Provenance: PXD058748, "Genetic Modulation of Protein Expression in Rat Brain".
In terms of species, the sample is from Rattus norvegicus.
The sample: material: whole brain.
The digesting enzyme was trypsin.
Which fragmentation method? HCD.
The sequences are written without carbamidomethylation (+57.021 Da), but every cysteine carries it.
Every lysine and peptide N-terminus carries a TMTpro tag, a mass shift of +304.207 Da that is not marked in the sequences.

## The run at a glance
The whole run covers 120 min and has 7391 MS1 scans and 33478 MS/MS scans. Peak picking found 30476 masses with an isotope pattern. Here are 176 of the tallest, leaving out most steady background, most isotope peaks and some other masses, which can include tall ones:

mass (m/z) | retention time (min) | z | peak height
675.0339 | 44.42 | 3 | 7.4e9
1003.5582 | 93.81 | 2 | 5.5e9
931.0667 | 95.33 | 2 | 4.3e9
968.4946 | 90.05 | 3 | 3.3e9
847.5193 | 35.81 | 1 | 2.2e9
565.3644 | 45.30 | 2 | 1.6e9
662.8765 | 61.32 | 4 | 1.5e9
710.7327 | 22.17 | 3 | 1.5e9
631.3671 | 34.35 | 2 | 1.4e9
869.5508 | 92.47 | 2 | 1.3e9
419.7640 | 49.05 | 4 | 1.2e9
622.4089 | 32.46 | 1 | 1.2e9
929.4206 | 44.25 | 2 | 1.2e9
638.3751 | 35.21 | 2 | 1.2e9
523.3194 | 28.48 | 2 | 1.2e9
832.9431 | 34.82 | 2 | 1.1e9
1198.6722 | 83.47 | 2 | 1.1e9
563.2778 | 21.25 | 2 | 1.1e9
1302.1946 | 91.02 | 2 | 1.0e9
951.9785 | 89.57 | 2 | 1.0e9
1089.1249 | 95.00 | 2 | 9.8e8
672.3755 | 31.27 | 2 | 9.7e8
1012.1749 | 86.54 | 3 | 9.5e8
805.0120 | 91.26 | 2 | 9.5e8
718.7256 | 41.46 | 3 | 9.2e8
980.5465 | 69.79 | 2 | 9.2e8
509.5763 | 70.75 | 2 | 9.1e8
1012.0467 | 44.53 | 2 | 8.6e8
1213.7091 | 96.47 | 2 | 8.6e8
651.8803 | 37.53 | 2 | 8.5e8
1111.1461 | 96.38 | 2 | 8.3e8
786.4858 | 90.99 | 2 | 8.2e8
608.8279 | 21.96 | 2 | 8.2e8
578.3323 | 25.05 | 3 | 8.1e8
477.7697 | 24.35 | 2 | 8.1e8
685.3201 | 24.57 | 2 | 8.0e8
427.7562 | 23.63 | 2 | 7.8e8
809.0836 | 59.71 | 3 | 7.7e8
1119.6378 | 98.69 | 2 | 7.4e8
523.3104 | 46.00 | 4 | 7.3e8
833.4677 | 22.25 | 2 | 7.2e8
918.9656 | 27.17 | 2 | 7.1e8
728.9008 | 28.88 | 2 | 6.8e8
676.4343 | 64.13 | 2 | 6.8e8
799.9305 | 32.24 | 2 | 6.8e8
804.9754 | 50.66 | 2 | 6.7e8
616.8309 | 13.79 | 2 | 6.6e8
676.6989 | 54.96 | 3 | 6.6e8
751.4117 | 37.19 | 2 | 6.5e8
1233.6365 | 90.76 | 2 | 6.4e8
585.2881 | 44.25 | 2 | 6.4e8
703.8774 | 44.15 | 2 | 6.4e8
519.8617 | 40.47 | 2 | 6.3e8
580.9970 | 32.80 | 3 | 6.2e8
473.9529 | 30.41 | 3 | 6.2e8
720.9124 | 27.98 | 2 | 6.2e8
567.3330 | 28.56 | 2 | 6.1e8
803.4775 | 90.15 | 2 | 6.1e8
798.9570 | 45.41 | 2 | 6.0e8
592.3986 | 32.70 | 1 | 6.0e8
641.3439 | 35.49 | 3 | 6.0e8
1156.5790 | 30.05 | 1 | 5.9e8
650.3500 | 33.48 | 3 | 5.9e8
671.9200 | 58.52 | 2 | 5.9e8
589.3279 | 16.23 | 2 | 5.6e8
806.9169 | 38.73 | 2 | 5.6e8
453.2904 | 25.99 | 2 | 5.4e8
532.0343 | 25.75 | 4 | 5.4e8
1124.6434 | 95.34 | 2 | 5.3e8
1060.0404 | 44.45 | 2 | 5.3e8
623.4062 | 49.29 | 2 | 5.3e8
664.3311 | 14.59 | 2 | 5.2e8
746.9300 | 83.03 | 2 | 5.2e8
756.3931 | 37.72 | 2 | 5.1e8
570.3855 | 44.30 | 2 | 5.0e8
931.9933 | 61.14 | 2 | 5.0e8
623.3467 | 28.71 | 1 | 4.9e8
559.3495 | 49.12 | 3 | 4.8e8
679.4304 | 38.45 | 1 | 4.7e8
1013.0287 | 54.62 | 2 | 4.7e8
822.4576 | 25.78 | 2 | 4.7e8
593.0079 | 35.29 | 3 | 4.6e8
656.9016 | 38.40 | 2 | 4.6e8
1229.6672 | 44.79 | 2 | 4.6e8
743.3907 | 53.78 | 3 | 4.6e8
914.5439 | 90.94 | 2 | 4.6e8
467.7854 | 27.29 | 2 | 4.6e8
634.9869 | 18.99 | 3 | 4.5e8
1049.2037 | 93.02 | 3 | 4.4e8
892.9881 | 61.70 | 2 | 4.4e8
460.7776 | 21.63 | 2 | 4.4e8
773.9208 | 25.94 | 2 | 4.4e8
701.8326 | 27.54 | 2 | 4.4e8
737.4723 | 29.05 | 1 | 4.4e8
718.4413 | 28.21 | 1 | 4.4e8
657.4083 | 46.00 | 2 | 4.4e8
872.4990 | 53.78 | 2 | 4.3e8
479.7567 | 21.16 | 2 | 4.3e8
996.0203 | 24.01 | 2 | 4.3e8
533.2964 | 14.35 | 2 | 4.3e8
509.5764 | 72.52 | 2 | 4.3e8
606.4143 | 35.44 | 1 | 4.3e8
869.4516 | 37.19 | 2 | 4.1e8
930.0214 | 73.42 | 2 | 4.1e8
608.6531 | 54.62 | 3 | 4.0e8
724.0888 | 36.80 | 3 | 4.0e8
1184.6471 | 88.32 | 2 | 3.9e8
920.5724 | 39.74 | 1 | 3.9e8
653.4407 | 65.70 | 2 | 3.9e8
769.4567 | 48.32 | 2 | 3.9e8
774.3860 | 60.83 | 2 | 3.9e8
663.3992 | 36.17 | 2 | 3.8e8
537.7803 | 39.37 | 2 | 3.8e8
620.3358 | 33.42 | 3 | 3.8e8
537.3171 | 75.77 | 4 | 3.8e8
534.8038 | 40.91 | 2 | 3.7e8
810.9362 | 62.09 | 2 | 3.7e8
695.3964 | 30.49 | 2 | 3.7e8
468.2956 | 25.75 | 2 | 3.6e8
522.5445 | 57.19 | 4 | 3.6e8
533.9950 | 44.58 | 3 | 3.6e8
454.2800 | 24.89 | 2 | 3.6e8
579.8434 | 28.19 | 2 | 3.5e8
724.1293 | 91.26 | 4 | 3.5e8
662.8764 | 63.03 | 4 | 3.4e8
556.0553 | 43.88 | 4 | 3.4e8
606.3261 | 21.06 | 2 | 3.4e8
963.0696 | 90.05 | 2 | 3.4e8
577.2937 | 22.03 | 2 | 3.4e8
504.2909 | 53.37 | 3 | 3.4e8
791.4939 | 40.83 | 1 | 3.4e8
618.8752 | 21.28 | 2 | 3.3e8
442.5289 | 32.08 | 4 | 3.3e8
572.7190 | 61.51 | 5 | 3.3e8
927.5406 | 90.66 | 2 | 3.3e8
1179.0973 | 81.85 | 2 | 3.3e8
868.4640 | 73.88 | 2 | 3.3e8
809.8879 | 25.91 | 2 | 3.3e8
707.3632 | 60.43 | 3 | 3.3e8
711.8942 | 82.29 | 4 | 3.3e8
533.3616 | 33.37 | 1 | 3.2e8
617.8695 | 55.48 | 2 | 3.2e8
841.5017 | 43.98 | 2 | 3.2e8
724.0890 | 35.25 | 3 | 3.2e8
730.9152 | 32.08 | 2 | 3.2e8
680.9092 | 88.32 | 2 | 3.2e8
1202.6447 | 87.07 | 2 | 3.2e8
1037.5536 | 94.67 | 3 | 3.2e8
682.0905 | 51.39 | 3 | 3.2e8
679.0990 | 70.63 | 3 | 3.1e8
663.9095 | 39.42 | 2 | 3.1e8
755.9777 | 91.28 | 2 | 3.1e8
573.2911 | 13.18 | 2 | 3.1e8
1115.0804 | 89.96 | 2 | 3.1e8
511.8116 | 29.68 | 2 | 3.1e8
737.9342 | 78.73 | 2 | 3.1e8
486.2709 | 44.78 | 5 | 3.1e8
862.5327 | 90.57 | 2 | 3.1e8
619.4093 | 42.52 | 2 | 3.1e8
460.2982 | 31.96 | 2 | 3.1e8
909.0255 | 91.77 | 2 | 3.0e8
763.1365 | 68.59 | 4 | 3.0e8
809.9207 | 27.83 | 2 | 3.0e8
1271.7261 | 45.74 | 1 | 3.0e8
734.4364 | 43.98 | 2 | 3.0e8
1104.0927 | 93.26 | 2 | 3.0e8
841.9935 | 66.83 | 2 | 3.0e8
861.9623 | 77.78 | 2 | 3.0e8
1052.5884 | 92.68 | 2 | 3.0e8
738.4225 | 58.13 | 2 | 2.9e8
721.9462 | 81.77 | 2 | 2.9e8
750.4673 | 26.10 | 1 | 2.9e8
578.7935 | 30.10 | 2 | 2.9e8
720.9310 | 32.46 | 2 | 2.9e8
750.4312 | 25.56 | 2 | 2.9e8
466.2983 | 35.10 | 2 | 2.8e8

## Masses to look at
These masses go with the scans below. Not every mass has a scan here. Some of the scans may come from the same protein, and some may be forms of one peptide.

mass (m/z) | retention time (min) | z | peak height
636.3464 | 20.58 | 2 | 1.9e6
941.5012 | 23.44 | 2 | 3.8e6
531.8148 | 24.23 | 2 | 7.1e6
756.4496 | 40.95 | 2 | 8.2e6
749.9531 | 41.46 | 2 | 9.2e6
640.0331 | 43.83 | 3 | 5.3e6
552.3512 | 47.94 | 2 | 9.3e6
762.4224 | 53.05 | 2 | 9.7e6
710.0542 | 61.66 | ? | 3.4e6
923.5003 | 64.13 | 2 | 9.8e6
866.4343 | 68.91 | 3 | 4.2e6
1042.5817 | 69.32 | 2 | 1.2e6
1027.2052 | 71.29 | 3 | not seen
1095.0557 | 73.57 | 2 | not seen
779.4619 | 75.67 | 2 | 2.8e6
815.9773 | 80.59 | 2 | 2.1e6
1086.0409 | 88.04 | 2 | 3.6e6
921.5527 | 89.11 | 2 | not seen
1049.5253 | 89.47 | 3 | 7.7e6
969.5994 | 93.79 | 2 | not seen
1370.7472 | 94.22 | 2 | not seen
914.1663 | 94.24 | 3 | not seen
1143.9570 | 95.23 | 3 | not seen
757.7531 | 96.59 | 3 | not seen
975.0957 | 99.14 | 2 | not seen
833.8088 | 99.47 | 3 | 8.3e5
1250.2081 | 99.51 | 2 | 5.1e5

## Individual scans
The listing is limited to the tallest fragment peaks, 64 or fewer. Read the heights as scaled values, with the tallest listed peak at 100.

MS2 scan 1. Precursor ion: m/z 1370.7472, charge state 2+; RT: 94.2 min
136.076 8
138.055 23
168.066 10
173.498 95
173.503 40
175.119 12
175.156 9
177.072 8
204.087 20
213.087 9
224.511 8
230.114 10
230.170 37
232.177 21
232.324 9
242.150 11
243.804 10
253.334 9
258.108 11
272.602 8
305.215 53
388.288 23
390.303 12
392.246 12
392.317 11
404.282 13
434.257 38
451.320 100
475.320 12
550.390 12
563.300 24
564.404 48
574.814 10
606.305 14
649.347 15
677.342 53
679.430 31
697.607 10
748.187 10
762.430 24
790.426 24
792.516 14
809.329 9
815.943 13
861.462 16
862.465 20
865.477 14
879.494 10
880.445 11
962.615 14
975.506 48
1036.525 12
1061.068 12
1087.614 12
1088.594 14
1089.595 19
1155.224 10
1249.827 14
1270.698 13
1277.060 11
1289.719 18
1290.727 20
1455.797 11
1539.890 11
Interpreted peaks:
ion	m/z
y1	451.320
y2	564.404
y3	679.430
y4	792.516
y6	962.615
y9	1289.719
y17(2+)	1089.595
b1	434.257
b2	563.300
b3	677.342
b4	790.426
b5	861.462
b6	975.506
b7	1088.594
b9-H2O	1270.698
a3	649.347
a4	762.430
imm Y	136.076
whole tag	305.215
y9 isotope	1290.727
Candidates, best first:
1. EENIANIVTYPDDGLIDLK	99%
Source protein: Sodium/potassium-transporting ATPase subunit beta-3 (Atp1b3, Q63377)

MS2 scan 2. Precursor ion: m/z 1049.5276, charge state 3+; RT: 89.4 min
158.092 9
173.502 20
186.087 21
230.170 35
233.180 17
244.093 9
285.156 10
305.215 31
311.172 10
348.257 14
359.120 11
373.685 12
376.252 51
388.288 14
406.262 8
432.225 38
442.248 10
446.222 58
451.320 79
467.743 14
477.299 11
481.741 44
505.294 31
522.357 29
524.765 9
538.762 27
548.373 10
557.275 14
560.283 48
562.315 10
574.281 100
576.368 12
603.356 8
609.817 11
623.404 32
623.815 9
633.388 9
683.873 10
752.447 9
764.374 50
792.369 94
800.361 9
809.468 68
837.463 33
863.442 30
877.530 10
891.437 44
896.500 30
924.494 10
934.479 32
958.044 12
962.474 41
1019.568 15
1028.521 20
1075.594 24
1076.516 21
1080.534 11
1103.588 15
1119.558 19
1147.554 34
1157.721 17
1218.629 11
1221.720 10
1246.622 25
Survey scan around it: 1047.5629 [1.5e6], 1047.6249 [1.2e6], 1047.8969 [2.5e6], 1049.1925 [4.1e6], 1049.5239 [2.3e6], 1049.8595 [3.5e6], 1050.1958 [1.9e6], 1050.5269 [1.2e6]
Interpreted peaks:
ion	m/z
y1	451.320
y2	522.357
y3	623.404
y4	752.447
y5	809.468
y6	896.500
b1	376.252
b2	505.294
a1	348.257
a2	477.299
int. DGA	244.093
int. VAN	285.156
int. DGAD	359.120
whole tag	305.215
Candidates, best first:
1. AETSDVANAVLDGADCIMLSGETAK	90%
Source protein: Pyruvate kinase PKLR (Pklr, P12928)

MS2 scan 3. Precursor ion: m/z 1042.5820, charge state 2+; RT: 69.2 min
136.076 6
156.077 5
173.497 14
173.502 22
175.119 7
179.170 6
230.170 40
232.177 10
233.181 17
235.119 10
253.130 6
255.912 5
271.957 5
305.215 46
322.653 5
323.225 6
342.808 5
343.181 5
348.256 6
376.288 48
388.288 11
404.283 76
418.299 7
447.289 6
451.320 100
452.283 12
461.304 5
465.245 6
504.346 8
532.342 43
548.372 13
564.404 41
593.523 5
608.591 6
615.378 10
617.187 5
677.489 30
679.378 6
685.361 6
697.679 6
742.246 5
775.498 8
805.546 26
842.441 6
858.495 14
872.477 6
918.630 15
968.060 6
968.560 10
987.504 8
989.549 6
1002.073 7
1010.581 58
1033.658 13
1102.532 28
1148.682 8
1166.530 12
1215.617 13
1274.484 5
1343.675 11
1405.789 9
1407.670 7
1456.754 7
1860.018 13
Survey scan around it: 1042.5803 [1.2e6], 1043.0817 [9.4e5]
Interpreted peaks:
ion	m/z
y1	451.320
y2	564.404
y3	677.489
y4	805.546
y5	918.630
y6	1033.658
y7	1148.682
y9	1405.789
b1	404.283
b2	532.342
b3	679.378
b7	1166.530
b9	1407.670
b3-CH4SO	615.378
b5-CH4SO	872.477
b6-CH4SO	987.504
b7-CH4SO	1102.532
b8-CH4SO	1215.617
b9-CH4SO	1343.675
b10-CH4SO	1456.754
a1	376.288
a2	504.346
parent-CH4SO(2+)	1010.581
whole tag	305.215
Candidates, best first:
1. VQM[+15.9949]QEDDIQLLK	99%
Source protein: Echinoderm microtubule-associated protein-like 1 (Eml1, Q4V8C3)

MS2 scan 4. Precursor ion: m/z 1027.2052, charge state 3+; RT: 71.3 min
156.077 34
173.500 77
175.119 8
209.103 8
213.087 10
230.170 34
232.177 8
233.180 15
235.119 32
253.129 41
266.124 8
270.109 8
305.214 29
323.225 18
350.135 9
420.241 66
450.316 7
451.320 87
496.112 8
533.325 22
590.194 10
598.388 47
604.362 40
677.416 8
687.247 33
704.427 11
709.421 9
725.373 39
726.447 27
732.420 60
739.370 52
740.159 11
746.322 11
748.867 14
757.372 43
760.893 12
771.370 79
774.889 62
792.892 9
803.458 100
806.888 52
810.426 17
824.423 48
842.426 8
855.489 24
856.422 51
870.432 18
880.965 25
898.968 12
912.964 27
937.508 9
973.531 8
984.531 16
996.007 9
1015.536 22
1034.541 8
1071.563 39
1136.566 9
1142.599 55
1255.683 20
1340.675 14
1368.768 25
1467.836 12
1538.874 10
Interpreted peaks:
ion	m/z
y1	451.320
y2	598.388
y3	726.447
y4	855.489
y5	984.531
y6	1071.563
y7	1142.599
y8	1255.683
y9	1368.768
y10	1467.836
y11	1538.874
b1	420.241
b2	533.325
b3	604.362
b4	732.420
b5	803.458
b7	1015.536
b12(2+)	771.370
b13(2+)	806.888
b14(2+)	856.422
b15(2+)	912.964
y3-NH3	709.421
b11-CH4SO	1340.675
a4	704.427
int. HA	209.103
int. PD	213.087
int. GHA	266.124
whole tag	305.214
Candidates, best first:
1. DLAQAPDM[+15.9949]QGGHAVLIASEEQFK	99%
Source protein: Lethal(2) giant larvae protein homolog 1 (Llgl1, G3V6I1)

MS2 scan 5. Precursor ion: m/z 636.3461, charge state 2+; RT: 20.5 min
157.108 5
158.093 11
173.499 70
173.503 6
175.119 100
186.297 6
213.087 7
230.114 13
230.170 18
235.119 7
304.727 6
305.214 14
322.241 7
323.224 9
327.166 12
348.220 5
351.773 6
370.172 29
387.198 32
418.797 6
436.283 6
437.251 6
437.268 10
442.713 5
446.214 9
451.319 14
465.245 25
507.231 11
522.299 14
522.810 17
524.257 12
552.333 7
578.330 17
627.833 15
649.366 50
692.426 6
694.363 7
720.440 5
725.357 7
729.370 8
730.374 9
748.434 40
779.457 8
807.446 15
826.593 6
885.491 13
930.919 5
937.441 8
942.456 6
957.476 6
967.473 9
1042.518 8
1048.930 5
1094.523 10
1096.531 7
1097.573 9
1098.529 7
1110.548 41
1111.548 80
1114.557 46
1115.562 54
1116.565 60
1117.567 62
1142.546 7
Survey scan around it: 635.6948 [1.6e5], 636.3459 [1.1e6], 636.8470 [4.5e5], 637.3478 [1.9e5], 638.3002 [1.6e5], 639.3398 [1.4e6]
Interpreted peaks:
ion	m/z
y1	175.119
y3	387.198
y4	524.257
y6	694.363
y7	807.446
b1	465.245
b2	578.330
b3	649.366
b4	748.434
b5	885.491
b7	1097.573
y1-H2O	157.108
y1-NH3	158.093
y3-NH3	370.172
y4-NH3	507.231
a1	437.251
a4	720.440
parent-NH3(2+)	627.833
whole tag	305.214
Candidates, best first:
1. CLAVHPDR	95%
Source protein: Echinoderm microtubule-associated protein-like 1 (Eml1, Q4V8C3)

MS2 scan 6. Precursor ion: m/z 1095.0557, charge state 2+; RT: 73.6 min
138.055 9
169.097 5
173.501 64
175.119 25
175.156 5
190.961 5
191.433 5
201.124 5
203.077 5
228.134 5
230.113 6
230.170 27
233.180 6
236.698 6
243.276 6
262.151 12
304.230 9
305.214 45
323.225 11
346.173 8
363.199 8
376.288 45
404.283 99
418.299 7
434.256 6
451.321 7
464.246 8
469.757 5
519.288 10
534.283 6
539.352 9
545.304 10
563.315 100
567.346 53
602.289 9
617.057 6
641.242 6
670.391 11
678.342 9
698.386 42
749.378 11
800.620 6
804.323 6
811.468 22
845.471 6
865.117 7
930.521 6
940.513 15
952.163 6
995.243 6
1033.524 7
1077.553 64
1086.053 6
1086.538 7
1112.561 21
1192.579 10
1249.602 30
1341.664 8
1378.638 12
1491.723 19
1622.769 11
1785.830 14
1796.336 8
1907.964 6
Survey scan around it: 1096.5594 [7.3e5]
Interpreted peaks:
ion	m/z
y1	175.119
y2	262.151
y3	363.199
y4	464.246
y5	563.315
y6	678.342
y7	749.378
y10	1077.553
y11	1192.579
y12	1249.602
y13	1378.638
y14	1491.723
y15	1622.769
y16	1785.830
b1	404.283
b2	567.346
b3	698.386
b4	811.468
b5	940.513
b7	1112.561
b9	1341.664
y3-NH3	346.173
y5-H2O	545.304
a1	376.288
a2	539.352
a3	670.391
parent-H2O(2+)	1086.053
parent-NH3(2+)	1086.538
int. VT	201.124
int. QV	228.134
int. TQ	230.113
whole tag	305.214
Candidates, best first:
1. VYMLEGDTQVADVTTSR	99%
Source protein: Fatty acid synthase (Fasn, P12785)

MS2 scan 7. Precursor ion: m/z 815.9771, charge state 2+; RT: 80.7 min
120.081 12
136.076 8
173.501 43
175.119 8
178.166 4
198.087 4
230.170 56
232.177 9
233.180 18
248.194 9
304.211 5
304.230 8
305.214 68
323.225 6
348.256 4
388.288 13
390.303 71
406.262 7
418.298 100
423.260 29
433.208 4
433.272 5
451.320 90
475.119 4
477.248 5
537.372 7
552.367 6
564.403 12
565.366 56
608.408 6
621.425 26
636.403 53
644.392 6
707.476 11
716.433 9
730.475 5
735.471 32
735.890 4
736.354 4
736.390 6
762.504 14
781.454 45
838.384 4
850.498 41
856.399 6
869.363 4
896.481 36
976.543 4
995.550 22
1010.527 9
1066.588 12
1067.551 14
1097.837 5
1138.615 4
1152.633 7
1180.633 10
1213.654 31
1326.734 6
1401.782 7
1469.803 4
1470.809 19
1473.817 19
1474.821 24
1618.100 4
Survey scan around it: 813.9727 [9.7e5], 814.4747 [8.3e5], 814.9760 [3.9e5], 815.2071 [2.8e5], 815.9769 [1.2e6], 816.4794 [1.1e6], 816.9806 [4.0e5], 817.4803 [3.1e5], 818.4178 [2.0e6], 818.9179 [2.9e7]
Interpreted peaks:
ion	m/z
y1	451.320
y2	564.403
y3	621.425
y4	781.454
y5	896.481
y6	995.550
y7	1066.588
y8	1213.654
b1	418.298
b2	565.366
b3	636.403
b4	735.471
b5	850.498
b6	1010.527
b7	1067.551
b8	1180.633
a1	390.303
a2	537.372
a3	608.408
a4	707.476
a8	1152.633
int. FAVD	433.208
imm F	120.081
whole tag	305.214
Candidates, best first:
1. IFAVDCGLK	99%
Source protein: Multifunctional protein CAD (Cad, A0A8I5ZMM2)

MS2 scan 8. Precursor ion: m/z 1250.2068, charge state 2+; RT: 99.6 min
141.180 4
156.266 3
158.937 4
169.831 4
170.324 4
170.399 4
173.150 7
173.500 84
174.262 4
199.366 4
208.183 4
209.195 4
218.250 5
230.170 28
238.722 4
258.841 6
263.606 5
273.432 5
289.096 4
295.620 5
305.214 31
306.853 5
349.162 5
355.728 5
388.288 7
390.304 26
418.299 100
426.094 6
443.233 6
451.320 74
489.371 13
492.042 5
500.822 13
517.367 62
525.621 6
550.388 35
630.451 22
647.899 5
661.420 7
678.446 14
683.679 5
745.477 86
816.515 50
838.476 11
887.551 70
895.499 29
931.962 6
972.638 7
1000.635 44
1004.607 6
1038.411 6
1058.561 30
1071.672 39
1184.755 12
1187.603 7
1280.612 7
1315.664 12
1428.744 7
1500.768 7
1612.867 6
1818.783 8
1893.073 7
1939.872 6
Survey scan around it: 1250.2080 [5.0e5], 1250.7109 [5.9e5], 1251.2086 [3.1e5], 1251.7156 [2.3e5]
Interpreted peaks:
ion	m/z
y1	451.320
y2	550.388
y3	678.446
y4	838.476
y5	895.499
y6	1058.561
y7	1187.603
y8	1315.664
y9	1428.744
y11	1612.867
b1	418.299
b2	517.367
b3	630.451
b4	745.477
b5	816.515
b6	887.551
b7	1000.635
b8	1071.672
b9	1184.755
y3-NH3	661.420
a1	390.304
a2	489.371
a7	972.638
int. CQ	289.096
whole tag	305.214
Candidates, best first:
1. LVLDAALALQEYGCQVK	99%
Source protein: Alpha-1,3/1,6-mannosyltransferase ALG2 (Alg2, A6KJG8)

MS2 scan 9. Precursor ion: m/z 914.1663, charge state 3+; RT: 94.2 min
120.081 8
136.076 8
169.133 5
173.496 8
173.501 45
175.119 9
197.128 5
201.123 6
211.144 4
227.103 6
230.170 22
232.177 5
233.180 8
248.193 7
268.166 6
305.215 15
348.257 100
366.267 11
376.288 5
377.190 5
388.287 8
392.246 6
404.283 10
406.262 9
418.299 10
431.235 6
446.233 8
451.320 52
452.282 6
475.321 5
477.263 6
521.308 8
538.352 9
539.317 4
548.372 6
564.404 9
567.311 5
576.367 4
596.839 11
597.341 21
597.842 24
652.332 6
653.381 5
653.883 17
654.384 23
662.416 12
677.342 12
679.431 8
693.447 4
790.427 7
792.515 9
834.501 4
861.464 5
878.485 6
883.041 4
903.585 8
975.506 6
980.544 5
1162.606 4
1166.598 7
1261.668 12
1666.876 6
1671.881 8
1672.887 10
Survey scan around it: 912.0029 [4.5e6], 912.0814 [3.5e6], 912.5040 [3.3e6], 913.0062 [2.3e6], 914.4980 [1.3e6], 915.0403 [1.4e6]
Same neutral mass as scan 1, in a different charge state and at about the same time. Recurring here: scan 1's b3, b4, b5, b6, y1, y2, y3 and y4.
Interpreted peaks:
ion	m/z
y1	451.320
y2	564.404
y3	679.431
y4	792.515
y8(2+)	596.839
b3	677.342
b4	790.427
b5	861.464
b6	975.506
a1	406.262
imm Y	136.076
whole tag	305.215
Candidates, best first:
1. EENIANIVTYPDDGLIDLK	99%
Source protein: Sodium/potassium-transporting ATPase subunit beta-3 (Atp1b3, Q63377)

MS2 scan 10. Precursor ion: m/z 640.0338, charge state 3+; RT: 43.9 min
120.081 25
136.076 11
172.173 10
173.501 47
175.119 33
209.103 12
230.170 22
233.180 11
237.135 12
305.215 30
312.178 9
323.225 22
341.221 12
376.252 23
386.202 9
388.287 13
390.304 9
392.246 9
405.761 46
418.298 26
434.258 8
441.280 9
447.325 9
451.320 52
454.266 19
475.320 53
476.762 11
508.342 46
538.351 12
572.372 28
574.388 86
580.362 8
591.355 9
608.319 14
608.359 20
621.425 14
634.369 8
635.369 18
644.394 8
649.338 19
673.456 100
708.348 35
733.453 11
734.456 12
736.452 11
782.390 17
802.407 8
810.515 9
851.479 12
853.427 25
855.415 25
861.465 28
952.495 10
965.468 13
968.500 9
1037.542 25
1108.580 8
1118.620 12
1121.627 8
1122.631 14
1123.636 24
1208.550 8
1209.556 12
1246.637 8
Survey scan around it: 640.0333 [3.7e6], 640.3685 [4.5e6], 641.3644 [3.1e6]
Interpreted peaks:
ion	m/z
y1	451.320
y2	508.342
y3	621.425
y4	736.452
y5	851.479
y7	1037.542
y8	1108.580
b1	376.252
b2	475.320
b3	574.388
b4	673.456
b5	810.515
b5(2+)	405.761
b6(2+)	441.280
b10(2+)	649.338
a2	447.325
int. HA	209.103
int. VH	237.135
whole tag	305.215
Candidates, best first:
1. AVVVHAGEDDLGK	99%
Source protein: Extracellular superoxide dismutase [Cu-Zn] (Sod3, Q08420)

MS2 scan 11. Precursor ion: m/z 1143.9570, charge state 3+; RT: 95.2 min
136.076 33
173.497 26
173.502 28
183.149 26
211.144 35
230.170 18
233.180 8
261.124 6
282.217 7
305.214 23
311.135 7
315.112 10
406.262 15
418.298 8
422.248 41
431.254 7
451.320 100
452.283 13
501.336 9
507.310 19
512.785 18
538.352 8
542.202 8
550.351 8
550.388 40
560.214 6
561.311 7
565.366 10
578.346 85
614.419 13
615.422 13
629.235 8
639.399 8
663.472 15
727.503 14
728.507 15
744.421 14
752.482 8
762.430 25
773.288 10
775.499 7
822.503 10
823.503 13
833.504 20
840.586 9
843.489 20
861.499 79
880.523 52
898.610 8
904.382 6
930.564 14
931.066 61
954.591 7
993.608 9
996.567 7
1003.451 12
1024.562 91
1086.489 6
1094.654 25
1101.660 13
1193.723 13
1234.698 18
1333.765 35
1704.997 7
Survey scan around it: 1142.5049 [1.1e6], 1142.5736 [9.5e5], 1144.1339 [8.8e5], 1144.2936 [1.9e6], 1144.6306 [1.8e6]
Interpreted peaks:
ion	m/z
y1	451.320
y2	550.388
y3	663.472
y4	823.503
y5	880.523
y6	993.608
y7	1094.654
y8	1193.723
b1	406.262
b2	507.310
b3	578.346
b5	762.430
b6	861.499
b7	1024.562
b9	1234.698
b10	1333.765
b5-H2O	744.421
b6-H2O	843.489
a3	550.351
a6	833.504
a7	996.567
int. PL-CO	183.149
int. PL	211.144
int. YP	261.124
imm Y	136.076
whole tag	305.214
Candidates, best first:
1. TTAPSVYPLVPVCGGTTGSSVTLGCLVK	55%
2. TTAPSVYPLVPGCSGTSGSLVTLGCLVK	30%
Different peptides fit this precursor.

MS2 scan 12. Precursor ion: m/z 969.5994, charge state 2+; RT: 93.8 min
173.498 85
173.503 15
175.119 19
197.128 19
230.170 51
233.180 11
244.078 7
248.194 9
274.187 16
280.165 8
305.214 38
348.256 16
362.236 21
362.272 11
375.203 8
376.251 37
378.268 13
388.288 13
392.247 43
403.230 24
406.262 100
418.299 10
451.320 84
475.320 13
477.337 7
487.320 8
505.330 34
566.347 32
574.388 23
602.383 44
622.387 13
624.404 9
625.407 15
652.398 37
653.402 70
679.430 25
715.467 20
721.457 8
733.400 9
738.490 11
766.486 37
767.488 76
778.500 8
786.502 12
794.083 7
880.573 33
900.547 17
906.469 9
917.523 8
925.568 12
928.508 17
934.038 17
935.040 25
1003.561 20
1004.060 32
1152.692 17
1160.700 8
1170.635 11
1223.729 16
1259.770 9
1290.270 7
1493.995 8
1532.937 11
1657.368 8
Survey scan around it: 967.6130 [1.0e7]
Interpreted peaks:
ion	m/z
y1	451.320
y2	566.347
y3	679.430
y4	778.500
y5	925.568
y8	1152.692
y9	1223.729
y12	1532.937
b1	406.262
b3	602.383
b4	715.467
b5	786.502
b7	900.547
b9	1160.700
b10	1259.770
a1	378.268
a2	475.320
a3	574.388
int. GGIF	375.203
whole tag	305.214
Candidates, best first:
1. TPVIAGGIFVIDK	95%
Source protein: Polypeptide N-acetylgalactosaminyltransferase (Galnt16, F1LQN1)

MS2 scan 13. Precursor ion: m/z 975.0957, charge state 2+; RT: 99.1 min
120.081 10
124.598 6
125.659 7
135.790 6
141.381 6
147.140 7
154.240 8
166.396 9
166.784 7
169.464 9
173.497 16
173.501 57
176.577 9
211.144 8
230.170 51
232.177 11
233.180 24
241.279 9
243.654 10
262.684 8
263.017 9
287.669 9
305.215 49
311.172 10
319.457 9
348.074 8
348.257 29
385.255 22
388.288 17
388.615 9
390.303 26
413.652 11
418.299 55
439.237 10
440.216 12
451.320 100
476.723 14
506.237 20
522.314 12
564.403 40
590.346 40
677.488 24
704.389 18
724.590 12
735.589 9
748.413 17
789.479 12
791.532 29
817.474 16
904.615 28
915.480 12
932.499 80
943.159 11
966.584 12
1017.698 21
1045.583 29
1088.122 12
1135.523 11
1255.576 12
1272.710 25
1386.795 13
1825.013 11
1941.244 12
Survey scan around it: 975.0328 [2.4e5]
Interpreted peaks:
ion	m/z
y1	451.320
y2	564.403
y3	677.488
y4	791.532
y5	904.615
y6	1017.698
b1	418.299
b3	590.346
b4	704.389
b5	817.474
b6	932.499
b7	1045.583
b9	1272.710
b6-NH3	915.480
a1	390.303
a5	789.479
parent-NH3(2+)	966.584
whole tag	305.215
Candidates, best first:
1. IGDNLDILNLLK	99%
Source protein: Uveal autoantigen with coiled-coil domains and ankyrin repeats (Uaca, A6J551)

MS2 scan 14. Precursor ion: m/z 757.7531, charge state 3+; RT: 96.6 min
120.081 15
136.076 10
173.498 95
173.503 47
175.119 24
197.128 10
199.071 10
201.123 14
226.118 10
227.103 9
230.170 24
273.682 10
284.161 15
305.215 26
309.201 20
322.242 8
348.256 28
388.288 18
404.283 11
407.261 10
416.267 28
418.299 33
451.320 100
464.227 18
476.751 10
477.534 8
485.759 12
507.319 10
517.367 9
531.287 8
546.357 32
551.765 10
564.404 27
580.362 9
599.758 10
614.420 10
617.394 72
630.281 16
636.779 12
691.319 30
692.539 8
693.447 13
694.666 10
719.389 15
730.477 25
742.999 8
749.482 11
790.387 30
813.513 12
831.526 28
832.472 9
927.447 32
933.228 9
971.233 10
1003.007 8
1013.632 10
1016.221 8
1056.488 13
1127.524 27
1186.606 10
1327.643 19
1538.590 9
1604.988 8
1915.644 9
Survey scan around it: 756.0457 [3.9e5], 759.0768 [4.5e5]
Interpreted peaks:
ion	m/z
y1	175.119
y4	531.287
y5	691.319
y6	790.387
y7	927.447
y7(2+)	464.227
y8	1056.488
y9	1127.524
y11	1327.643
b1	418.299
b2	546.357
b3	617.394
b4	730.477
b5	831.526
b5-H2O	813.513
b7-H2O	1013.632
whole tag	305.215
Candidates, best first:
1. LQALTLSLAEHVCNLER	99%
Source protein: PAXX, non-homologous end joining factor (Paxx, A0A0G2QC22)

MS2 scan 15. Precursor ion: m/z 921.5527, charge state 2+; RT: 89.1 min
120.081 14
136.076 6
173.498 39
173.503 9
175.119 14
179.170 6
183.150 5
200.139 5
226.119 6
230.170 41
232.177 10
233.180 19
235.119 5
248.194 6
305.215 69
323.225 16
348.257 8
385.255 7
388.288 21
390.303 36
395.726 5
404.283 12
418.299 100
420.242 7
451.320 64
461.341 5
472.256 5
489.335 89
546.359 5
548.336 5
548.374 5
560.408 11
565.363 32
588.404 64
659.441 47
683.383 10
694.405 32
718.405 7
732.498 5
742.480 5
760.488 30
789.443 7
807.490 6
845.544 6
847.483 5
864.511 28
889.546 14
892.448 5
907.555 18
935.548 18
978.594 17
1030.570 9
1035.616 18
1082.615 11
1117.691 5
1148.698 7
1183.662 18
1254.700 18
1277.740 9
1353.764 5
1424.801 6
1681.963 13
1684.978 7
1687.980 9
Interpreted peaks:
ion	m/z
y1	451.320
y2	565.363
y3	694.405
y4	807.490
y5	864.511
y6	935.548
y7	1082.615
y8	1183.662
y9	1254.700
y10	1353.764
y11	1424.801
b1	418.299
b2	489.335
b3	588.404
b4	659.441
b5	760.488
b6	907.555
b7	978.594
b8	1035.616
b9	1148.698
b10	1277.740
y2-NH3	548.336
y5-NH3	847.483
b5-H2O	742.480
b6-H2O	889.546
a1	390.303
a2	461.341
a3	560.408
a5	732.498
imm F	120.081
whole tag	305.215
Candidates, best first:
1. LAVATFAGIENK	99%
Source protein: Electrogenic aspartate/glutamate antiporter SLC25A13, mitochondrial (Slc25a13, F1LZW6)

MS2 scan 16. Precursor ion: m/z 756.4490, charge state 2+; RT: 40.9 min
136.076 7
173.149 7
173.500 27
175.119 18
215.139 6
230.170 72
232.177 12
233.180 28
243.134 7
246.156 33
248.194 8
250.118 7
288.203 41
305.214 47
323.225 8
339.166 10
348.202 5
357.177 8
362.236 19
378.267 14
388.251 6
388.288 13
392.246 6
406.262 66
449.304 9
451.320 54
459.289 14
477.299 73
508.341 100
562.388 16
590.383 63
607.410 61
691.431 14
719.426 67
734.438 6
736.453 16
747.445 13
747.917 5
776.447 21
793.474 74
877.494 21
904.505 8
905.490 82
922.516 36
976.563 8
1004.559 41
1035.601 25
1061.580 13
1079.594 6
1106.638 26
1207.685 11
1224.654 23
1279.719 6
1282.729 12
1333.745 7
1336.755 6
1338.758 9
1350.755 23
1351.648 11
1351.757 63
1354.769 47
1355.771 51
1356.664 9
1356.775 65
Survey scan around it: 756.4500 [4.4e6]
Interpreted peaks:
ion	m/z
y1	451.320
y2	508.341
y3	607.410
y4	736.453
y5	793.474
y6	922.516
y7	1035.601
y8	1106.638
b1	406.262
b2	477.299
b3	590.383
b4	719.426
b5	776.447
b6	905.490
b7	1004.559
b8	1061.580
y6-H2O	904.505
b2-H2O	459.289
a1	378.267
a2	449.304
a3	562.388
a4	691.431
a6	877.494
a7	976.563
parent-H2O(2+)	747.445
int. LE-CO	215.139
int. LE	243.134
whole tag	305.214
Candidates, best first:
1. TALEGEVGK	99%
Source protein: Membrane-associated guanylate kinase, WW and PDZ domain-containing protein 3 (Magi3, Q9JK71)

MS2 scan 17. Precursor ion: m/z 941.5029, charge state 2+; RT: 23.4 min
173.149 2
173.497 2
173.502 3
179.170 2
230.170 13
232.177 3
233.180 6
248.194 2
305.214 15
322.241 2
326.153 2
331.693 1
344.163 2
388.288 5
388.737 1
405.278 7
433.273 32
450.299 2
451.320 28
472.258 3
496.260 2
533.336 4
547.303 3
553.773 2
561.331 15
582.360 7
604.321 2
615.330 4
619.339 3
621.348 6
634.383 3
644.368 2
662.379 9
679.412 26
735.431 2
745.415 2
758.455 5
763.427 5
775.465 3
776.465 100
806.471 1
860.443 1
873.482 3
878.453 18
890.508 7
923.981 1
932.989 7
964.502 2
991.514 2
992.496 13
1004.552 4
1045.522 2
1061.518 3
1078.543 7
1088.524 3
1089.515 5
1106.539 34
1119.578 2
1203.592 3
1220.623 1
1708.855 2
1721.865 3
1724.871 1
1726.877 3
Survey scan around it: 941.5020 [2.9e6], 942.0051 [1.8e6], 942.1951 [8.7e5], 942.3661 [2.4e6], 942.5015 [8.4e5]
Interpreted peaks:
ion	m/z
y1	451.320
y2	582.360
y3	679.412
y4	776.465
y5	890.508
y6	1004.552
y7	1119.578
y8	1220.623
b1	433.273
b2	561.331
b3	662.379
b4	763.427
b5	878.453
b6	992.496
b7	1106.539
b8	1203.592
y4-H2O	758.455
y5-NH3	873.482
b3-H2O	644.368
b4-H2O	745.415
b5-H2O	860.443
b7-H2O	1088.524
b7-NH3	1089.515
a1	405.278
a2	533.336
a3	634.383
a4	735.431
a6	964.502
a7	1078.543
parent-NH3(2+)	932.989
int. PPM	326.153
whole tag	305.214
Candidates, best first:
1. QQTTDNNPPMK	99%
Source protein: Required for meiotic nuclear division 5 homolog A (Rmnd5a, A0ABK0M194)

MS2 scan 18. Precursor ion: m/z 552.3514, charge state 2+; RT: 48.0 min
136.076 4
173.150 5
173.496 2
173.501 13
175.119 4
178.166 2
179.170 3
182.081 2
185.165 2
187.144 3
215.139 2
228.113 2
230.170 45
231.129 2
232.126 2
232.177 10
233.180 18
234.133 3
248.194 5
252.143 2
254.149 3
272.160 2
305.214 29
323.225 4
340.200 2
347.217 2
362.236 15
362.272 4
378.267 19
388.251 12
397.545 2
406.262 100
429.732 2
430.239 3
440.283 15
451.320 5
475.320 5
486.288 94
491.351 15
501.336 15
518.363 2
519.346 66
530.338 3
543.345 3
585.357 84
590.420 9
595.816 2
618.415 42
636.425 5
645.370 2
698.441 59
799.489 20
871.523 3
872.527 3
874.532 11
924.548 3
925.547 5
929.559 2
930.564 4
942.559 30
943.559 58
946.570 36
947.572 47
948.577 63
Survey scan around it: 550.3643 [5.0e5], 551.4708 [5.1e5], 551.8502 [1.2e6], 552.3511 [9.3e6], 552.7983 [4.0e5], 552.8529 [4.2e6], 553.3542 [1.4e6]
Interpreted peaks: no ion series assigned
Candidates, best first: no confident match

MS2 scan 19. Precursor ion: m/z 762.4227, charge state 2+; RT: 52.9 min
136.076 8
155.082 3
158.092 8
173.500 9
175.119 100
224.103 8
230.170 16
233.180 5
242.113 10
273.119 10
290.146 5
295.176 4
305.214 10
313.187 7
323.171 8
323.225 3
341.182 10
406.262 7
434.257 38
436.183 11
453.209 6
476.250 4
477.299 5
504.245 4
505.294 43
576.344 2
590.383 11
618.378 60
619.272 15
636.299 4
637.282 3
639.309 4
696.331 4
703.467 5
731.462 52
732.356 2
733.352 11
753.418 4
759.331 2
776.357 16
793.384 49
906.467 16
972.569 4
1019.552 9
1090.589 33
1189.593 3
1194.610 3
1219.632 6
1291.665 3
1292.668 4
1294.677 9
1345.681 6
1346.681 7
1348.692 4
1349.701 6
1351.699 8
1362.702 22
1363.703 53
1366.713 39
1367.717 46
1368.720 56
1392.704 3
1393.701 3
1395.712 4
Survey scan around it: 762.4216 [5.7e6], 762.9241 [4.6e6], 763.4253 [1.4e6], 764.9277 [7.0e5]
Interpreted peaks:
ion	m/z
y1	175.119
y2	290.146
y3	453.209
y5	639.309
y6	696.331
y7	793.384
y8	906.467
y9	1019.552
y10	1090.589
b1	434.257
b2	505.294
b3	618.378
b4	731.462
b7	972.569
y1-NH3	158.092
y2-NH3	273.119
y3-NH3	436.183
y7-NH3	776.357
a1	406.262
a2	477.299
a3	590.383
a4	703.467
parent-H2O(2+)	753.418
int. PG	155.082
int. PGS-H2O	224.103
int. PGS	242.113
int. PGSV	341.182
int. PGSVY	504.245
int. PGSVYD	619.272
imm Y	136.076
whole tag	305.214
Candidates, best first:
1. EAIIPGSVYDR	99%
Source protein: Regulator of nonsense transcripts 1 (Upf1, A0A0U1RS25)

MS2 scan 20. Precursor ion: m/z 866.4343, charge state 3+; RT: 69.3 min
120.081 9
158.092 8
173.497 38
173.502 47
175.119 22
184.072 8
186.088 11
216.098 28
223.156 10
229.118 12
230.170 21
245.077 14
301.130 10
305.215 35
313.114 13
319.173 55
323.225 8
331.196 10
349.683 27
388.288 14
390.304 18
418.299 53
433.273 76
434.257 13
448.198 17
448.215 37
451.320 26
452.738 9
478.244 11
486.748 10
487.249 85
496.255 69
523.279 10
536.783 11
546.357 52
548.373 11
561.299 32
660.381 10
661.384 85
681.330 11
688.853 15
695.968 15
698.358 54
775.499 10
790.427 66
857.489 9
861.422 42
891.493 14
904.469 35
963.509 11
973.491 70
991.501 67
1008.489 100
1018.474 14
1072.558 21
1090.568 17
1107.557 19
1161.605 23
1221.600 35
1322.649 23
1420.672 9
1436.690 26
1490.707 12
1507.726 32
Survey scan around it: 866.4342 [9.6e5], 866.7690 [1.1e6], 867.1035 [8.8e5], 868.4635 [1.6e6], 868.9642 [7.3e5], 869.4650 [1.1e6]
Interpreted peaks:
ion	m/z
y1	175.119
y3	319.173
y4	448.215
y5	561.299
y6	698.358
y6(2+)	349.683
y7	861.422
y8	1008.489
y9	1107.557
y10	1221.600
y11	1322.649
y12	1436.690
y13	1507.726
b1	433.273
b2	546.357
b3	661.384
b4	790.427
b5	904.469
b6	991.501
b7	1090.568
b8	1161.605
y1-NH3	158.092
y4-NH3(2+)	216.098
y6-NH3	681.330
y13-NH3	1490.707
b6-H2O	973.491
b7-H2O	1072.558
a6	963.509
int. AN	186.088
int. LD	229.118
int. DE	245.077
int. YH	301.130
int. FYH	448.198
imm F	120.081
whole tag	305.215
Candidates, best first:
1. QLDENSVANTNVFYHIEGSR	99%
Source protein: Phosphatidylinositol 3,4,5-trisphosphate-dependent Rac exchanger 1 protein (Prex1, A0A8I6GLR6)

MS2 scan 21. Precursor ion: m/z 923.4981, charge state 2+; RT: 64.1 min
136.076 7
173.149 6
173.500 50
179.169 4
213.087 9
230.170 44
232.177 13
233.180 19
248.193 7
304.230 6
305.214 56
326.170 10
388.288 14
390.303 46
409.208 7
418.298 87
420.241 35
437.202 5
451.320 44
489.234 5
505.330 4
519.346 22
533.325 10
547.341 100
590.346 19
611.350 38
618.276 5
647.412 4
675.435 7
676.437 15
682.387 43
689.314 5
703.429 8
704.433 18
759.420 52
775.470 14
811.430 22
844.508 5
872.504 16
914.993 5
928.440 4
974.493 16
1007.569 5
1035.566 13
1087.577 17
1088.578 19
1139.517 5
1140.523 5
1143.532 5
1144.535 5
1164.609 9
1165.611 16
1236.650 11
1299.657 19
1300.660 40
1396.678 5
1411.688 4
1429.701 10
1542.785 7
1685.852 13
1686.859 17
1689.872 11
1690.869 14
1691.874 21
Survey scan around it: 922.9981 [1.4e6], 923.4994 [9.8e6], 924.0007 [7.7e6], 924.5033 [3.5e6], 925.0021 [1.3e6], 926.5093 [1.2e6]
Interpreted peaks:
ion	m/z
y1	451.320
y2	611.350
y3	682.387
y4	811.430
y5	974.493
y6	1087.577
y8	1299.657
b1	418.298
b2	547.341
b4	759.420
b5	872.504
b6	1035.566
b7	1164.609
a1	390.303
a2	519.346
a5	844.508
a6	1007.569
parent-NH3(2+)	914.993
int. PD	213.087
int. PDL	326.170
int. PDLY	489.234
int. PDLYE	618.276
int. PDLYEA	689.314
imm Y	136.076
whole tag	305.214
y6 isotope	1088.578
Candidates, best first:
1. LEPDLYEACK	99%
Source protein: Golgi apparatus protein 1 (Glg1, Q62638)

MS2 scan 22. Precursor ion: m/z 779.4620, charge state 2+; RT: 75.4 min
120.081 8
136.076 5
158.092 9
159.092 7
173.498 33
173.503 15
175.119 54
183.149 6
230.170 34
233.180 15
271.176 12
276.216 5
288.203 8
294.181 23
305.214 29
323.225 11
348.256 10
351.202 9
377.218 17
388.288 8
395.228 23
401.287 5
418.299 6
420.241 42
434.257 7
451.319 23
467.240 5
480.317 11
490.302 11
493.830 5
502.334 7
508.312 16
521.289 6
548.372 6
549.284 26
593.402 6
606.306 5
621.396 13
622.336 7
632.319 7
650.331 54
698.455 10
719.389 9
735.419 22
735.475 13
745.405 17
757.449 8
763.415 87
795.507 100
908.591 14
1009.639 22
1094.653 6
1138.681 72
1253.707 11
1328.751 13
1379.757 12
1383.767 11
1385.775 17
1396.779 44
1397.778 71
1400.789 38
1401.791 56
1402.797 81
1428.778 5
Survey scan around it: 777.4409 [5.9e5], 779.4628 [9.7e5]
Interpreted peaks:
ion	m/z
y1	175.119
y2	288.203
y3	401.287
y4	502.334
y6	698.455
y7	795.507
y8	908.591
y9	1009.639
y10	1138.681
b1	420.241
b2	549.284
b3	650.331
b4	763.415
y1-NH3	158.092
y2-NH3	271.176
b3-H2O	632.319
b4-H2O	745.405
a2	521.289
a3	622.336
a4	735.419
int. PPV	294.181
int. PPVT	395.228
int. PPVTI	508.312
int. PPVTIL	621.396
whole tag	305.214
Candidates, best first:
1. DETIPPVTILR	99%
Source protein: Acyl-coenzyme A thioesterase 1 (Acot1, O88267)

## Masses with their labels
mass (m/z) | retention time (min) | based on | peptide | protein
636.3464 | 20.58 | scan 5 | CLAVHPDR | Eml1
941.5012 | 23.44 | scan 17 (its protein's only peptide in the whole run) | QQTTDNNPPMK | Rmnd5a (rests on one peptide)
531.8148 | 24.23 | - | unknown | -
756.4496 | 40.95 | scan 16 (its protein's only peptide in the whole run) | TALEGEVGK | Magi3 (rests on one peptide)
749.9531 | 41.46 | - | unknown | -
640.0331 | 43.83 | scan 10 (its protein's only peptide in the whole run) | AVVVHAGEDDLGK | Sod3 (rests on one peptide)
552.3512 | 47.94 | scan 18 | unknown | -
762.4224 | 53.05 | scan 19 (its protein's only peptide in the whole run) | EAIIPGSVYDR | Upf1 (rests on one peptide)
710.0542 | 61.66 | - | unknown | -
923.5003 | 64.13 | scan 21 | LEPDLYEACK | Glg1
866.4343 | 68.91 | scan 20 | QLDENSVANTNVFYHIEGSR | Prex1
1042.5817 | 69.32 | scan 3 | VQM[+15.9949]QEDDIQLLK | Eml1
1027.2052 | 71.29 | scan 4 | DLAQAPDM[+15.9949]QGGHAVLIASEEQFK | Llgl1
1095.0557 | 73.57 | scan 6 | VYMLEGDTQVADVTTSR | Fasn
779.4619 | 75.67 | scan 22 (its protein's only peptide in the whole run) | DETIPPVTILR | Acot1 (rests on one peptide)
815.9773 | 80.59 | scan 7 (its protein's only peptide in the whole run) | IFAVDCGLK | Cad (rests on one peptide)
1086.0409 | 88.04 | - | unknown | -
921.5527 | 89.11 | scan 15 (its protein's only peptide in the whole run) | LAVATFAGIENK | Slc25a13 (rests on one peptide)
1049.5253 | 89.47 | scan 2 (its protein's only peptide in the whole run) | AETSDVANAVLDGADCIMLSGETAK | Pklr (rests on one peptide)
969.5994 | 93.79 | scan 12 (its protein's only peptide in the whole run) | TPVIAGGIFVIDK | Galnt16 (rests on one peptide)
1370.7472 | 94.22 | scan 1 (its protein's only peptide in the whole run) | EENIANIVTYPDDGLIDLK | Atp1b3 (rests on one peptide)
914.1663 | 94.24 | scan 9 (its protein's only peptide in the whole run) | EENIANIVTYPDDGLIDLK | Atp1b3 (rests on one peptide)
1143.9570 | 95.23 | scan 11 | TTAPSVYPLVPVCGGTTGSSVTLGCLVK (uncertain) | -
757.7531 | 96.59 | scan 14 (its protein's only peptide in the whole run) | LQALTLSLAEHVCNLER | Paxx (rests on one peptide)
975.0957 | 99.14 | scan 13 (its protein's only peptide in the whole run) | IGDNLDILNLLK | Uaca (rests on one peptide)
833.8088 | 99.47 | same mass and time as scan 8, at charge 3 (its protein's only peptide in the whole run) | LVLDAALALQEYGCQVK | Alg2 (rests on one peptide)
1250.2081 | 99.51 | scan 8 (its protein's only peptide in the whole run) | LVLDAALALQEYGCQVK | Alg2 (rests on one peptide)

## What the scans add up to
- Scans 3 and 5: 2 peptides of Echinoderm microtubule-associated protein-like 1 (Eml1, Q4V8C3). These scans cover residues 45-56 and 275-282 of its 814 residues.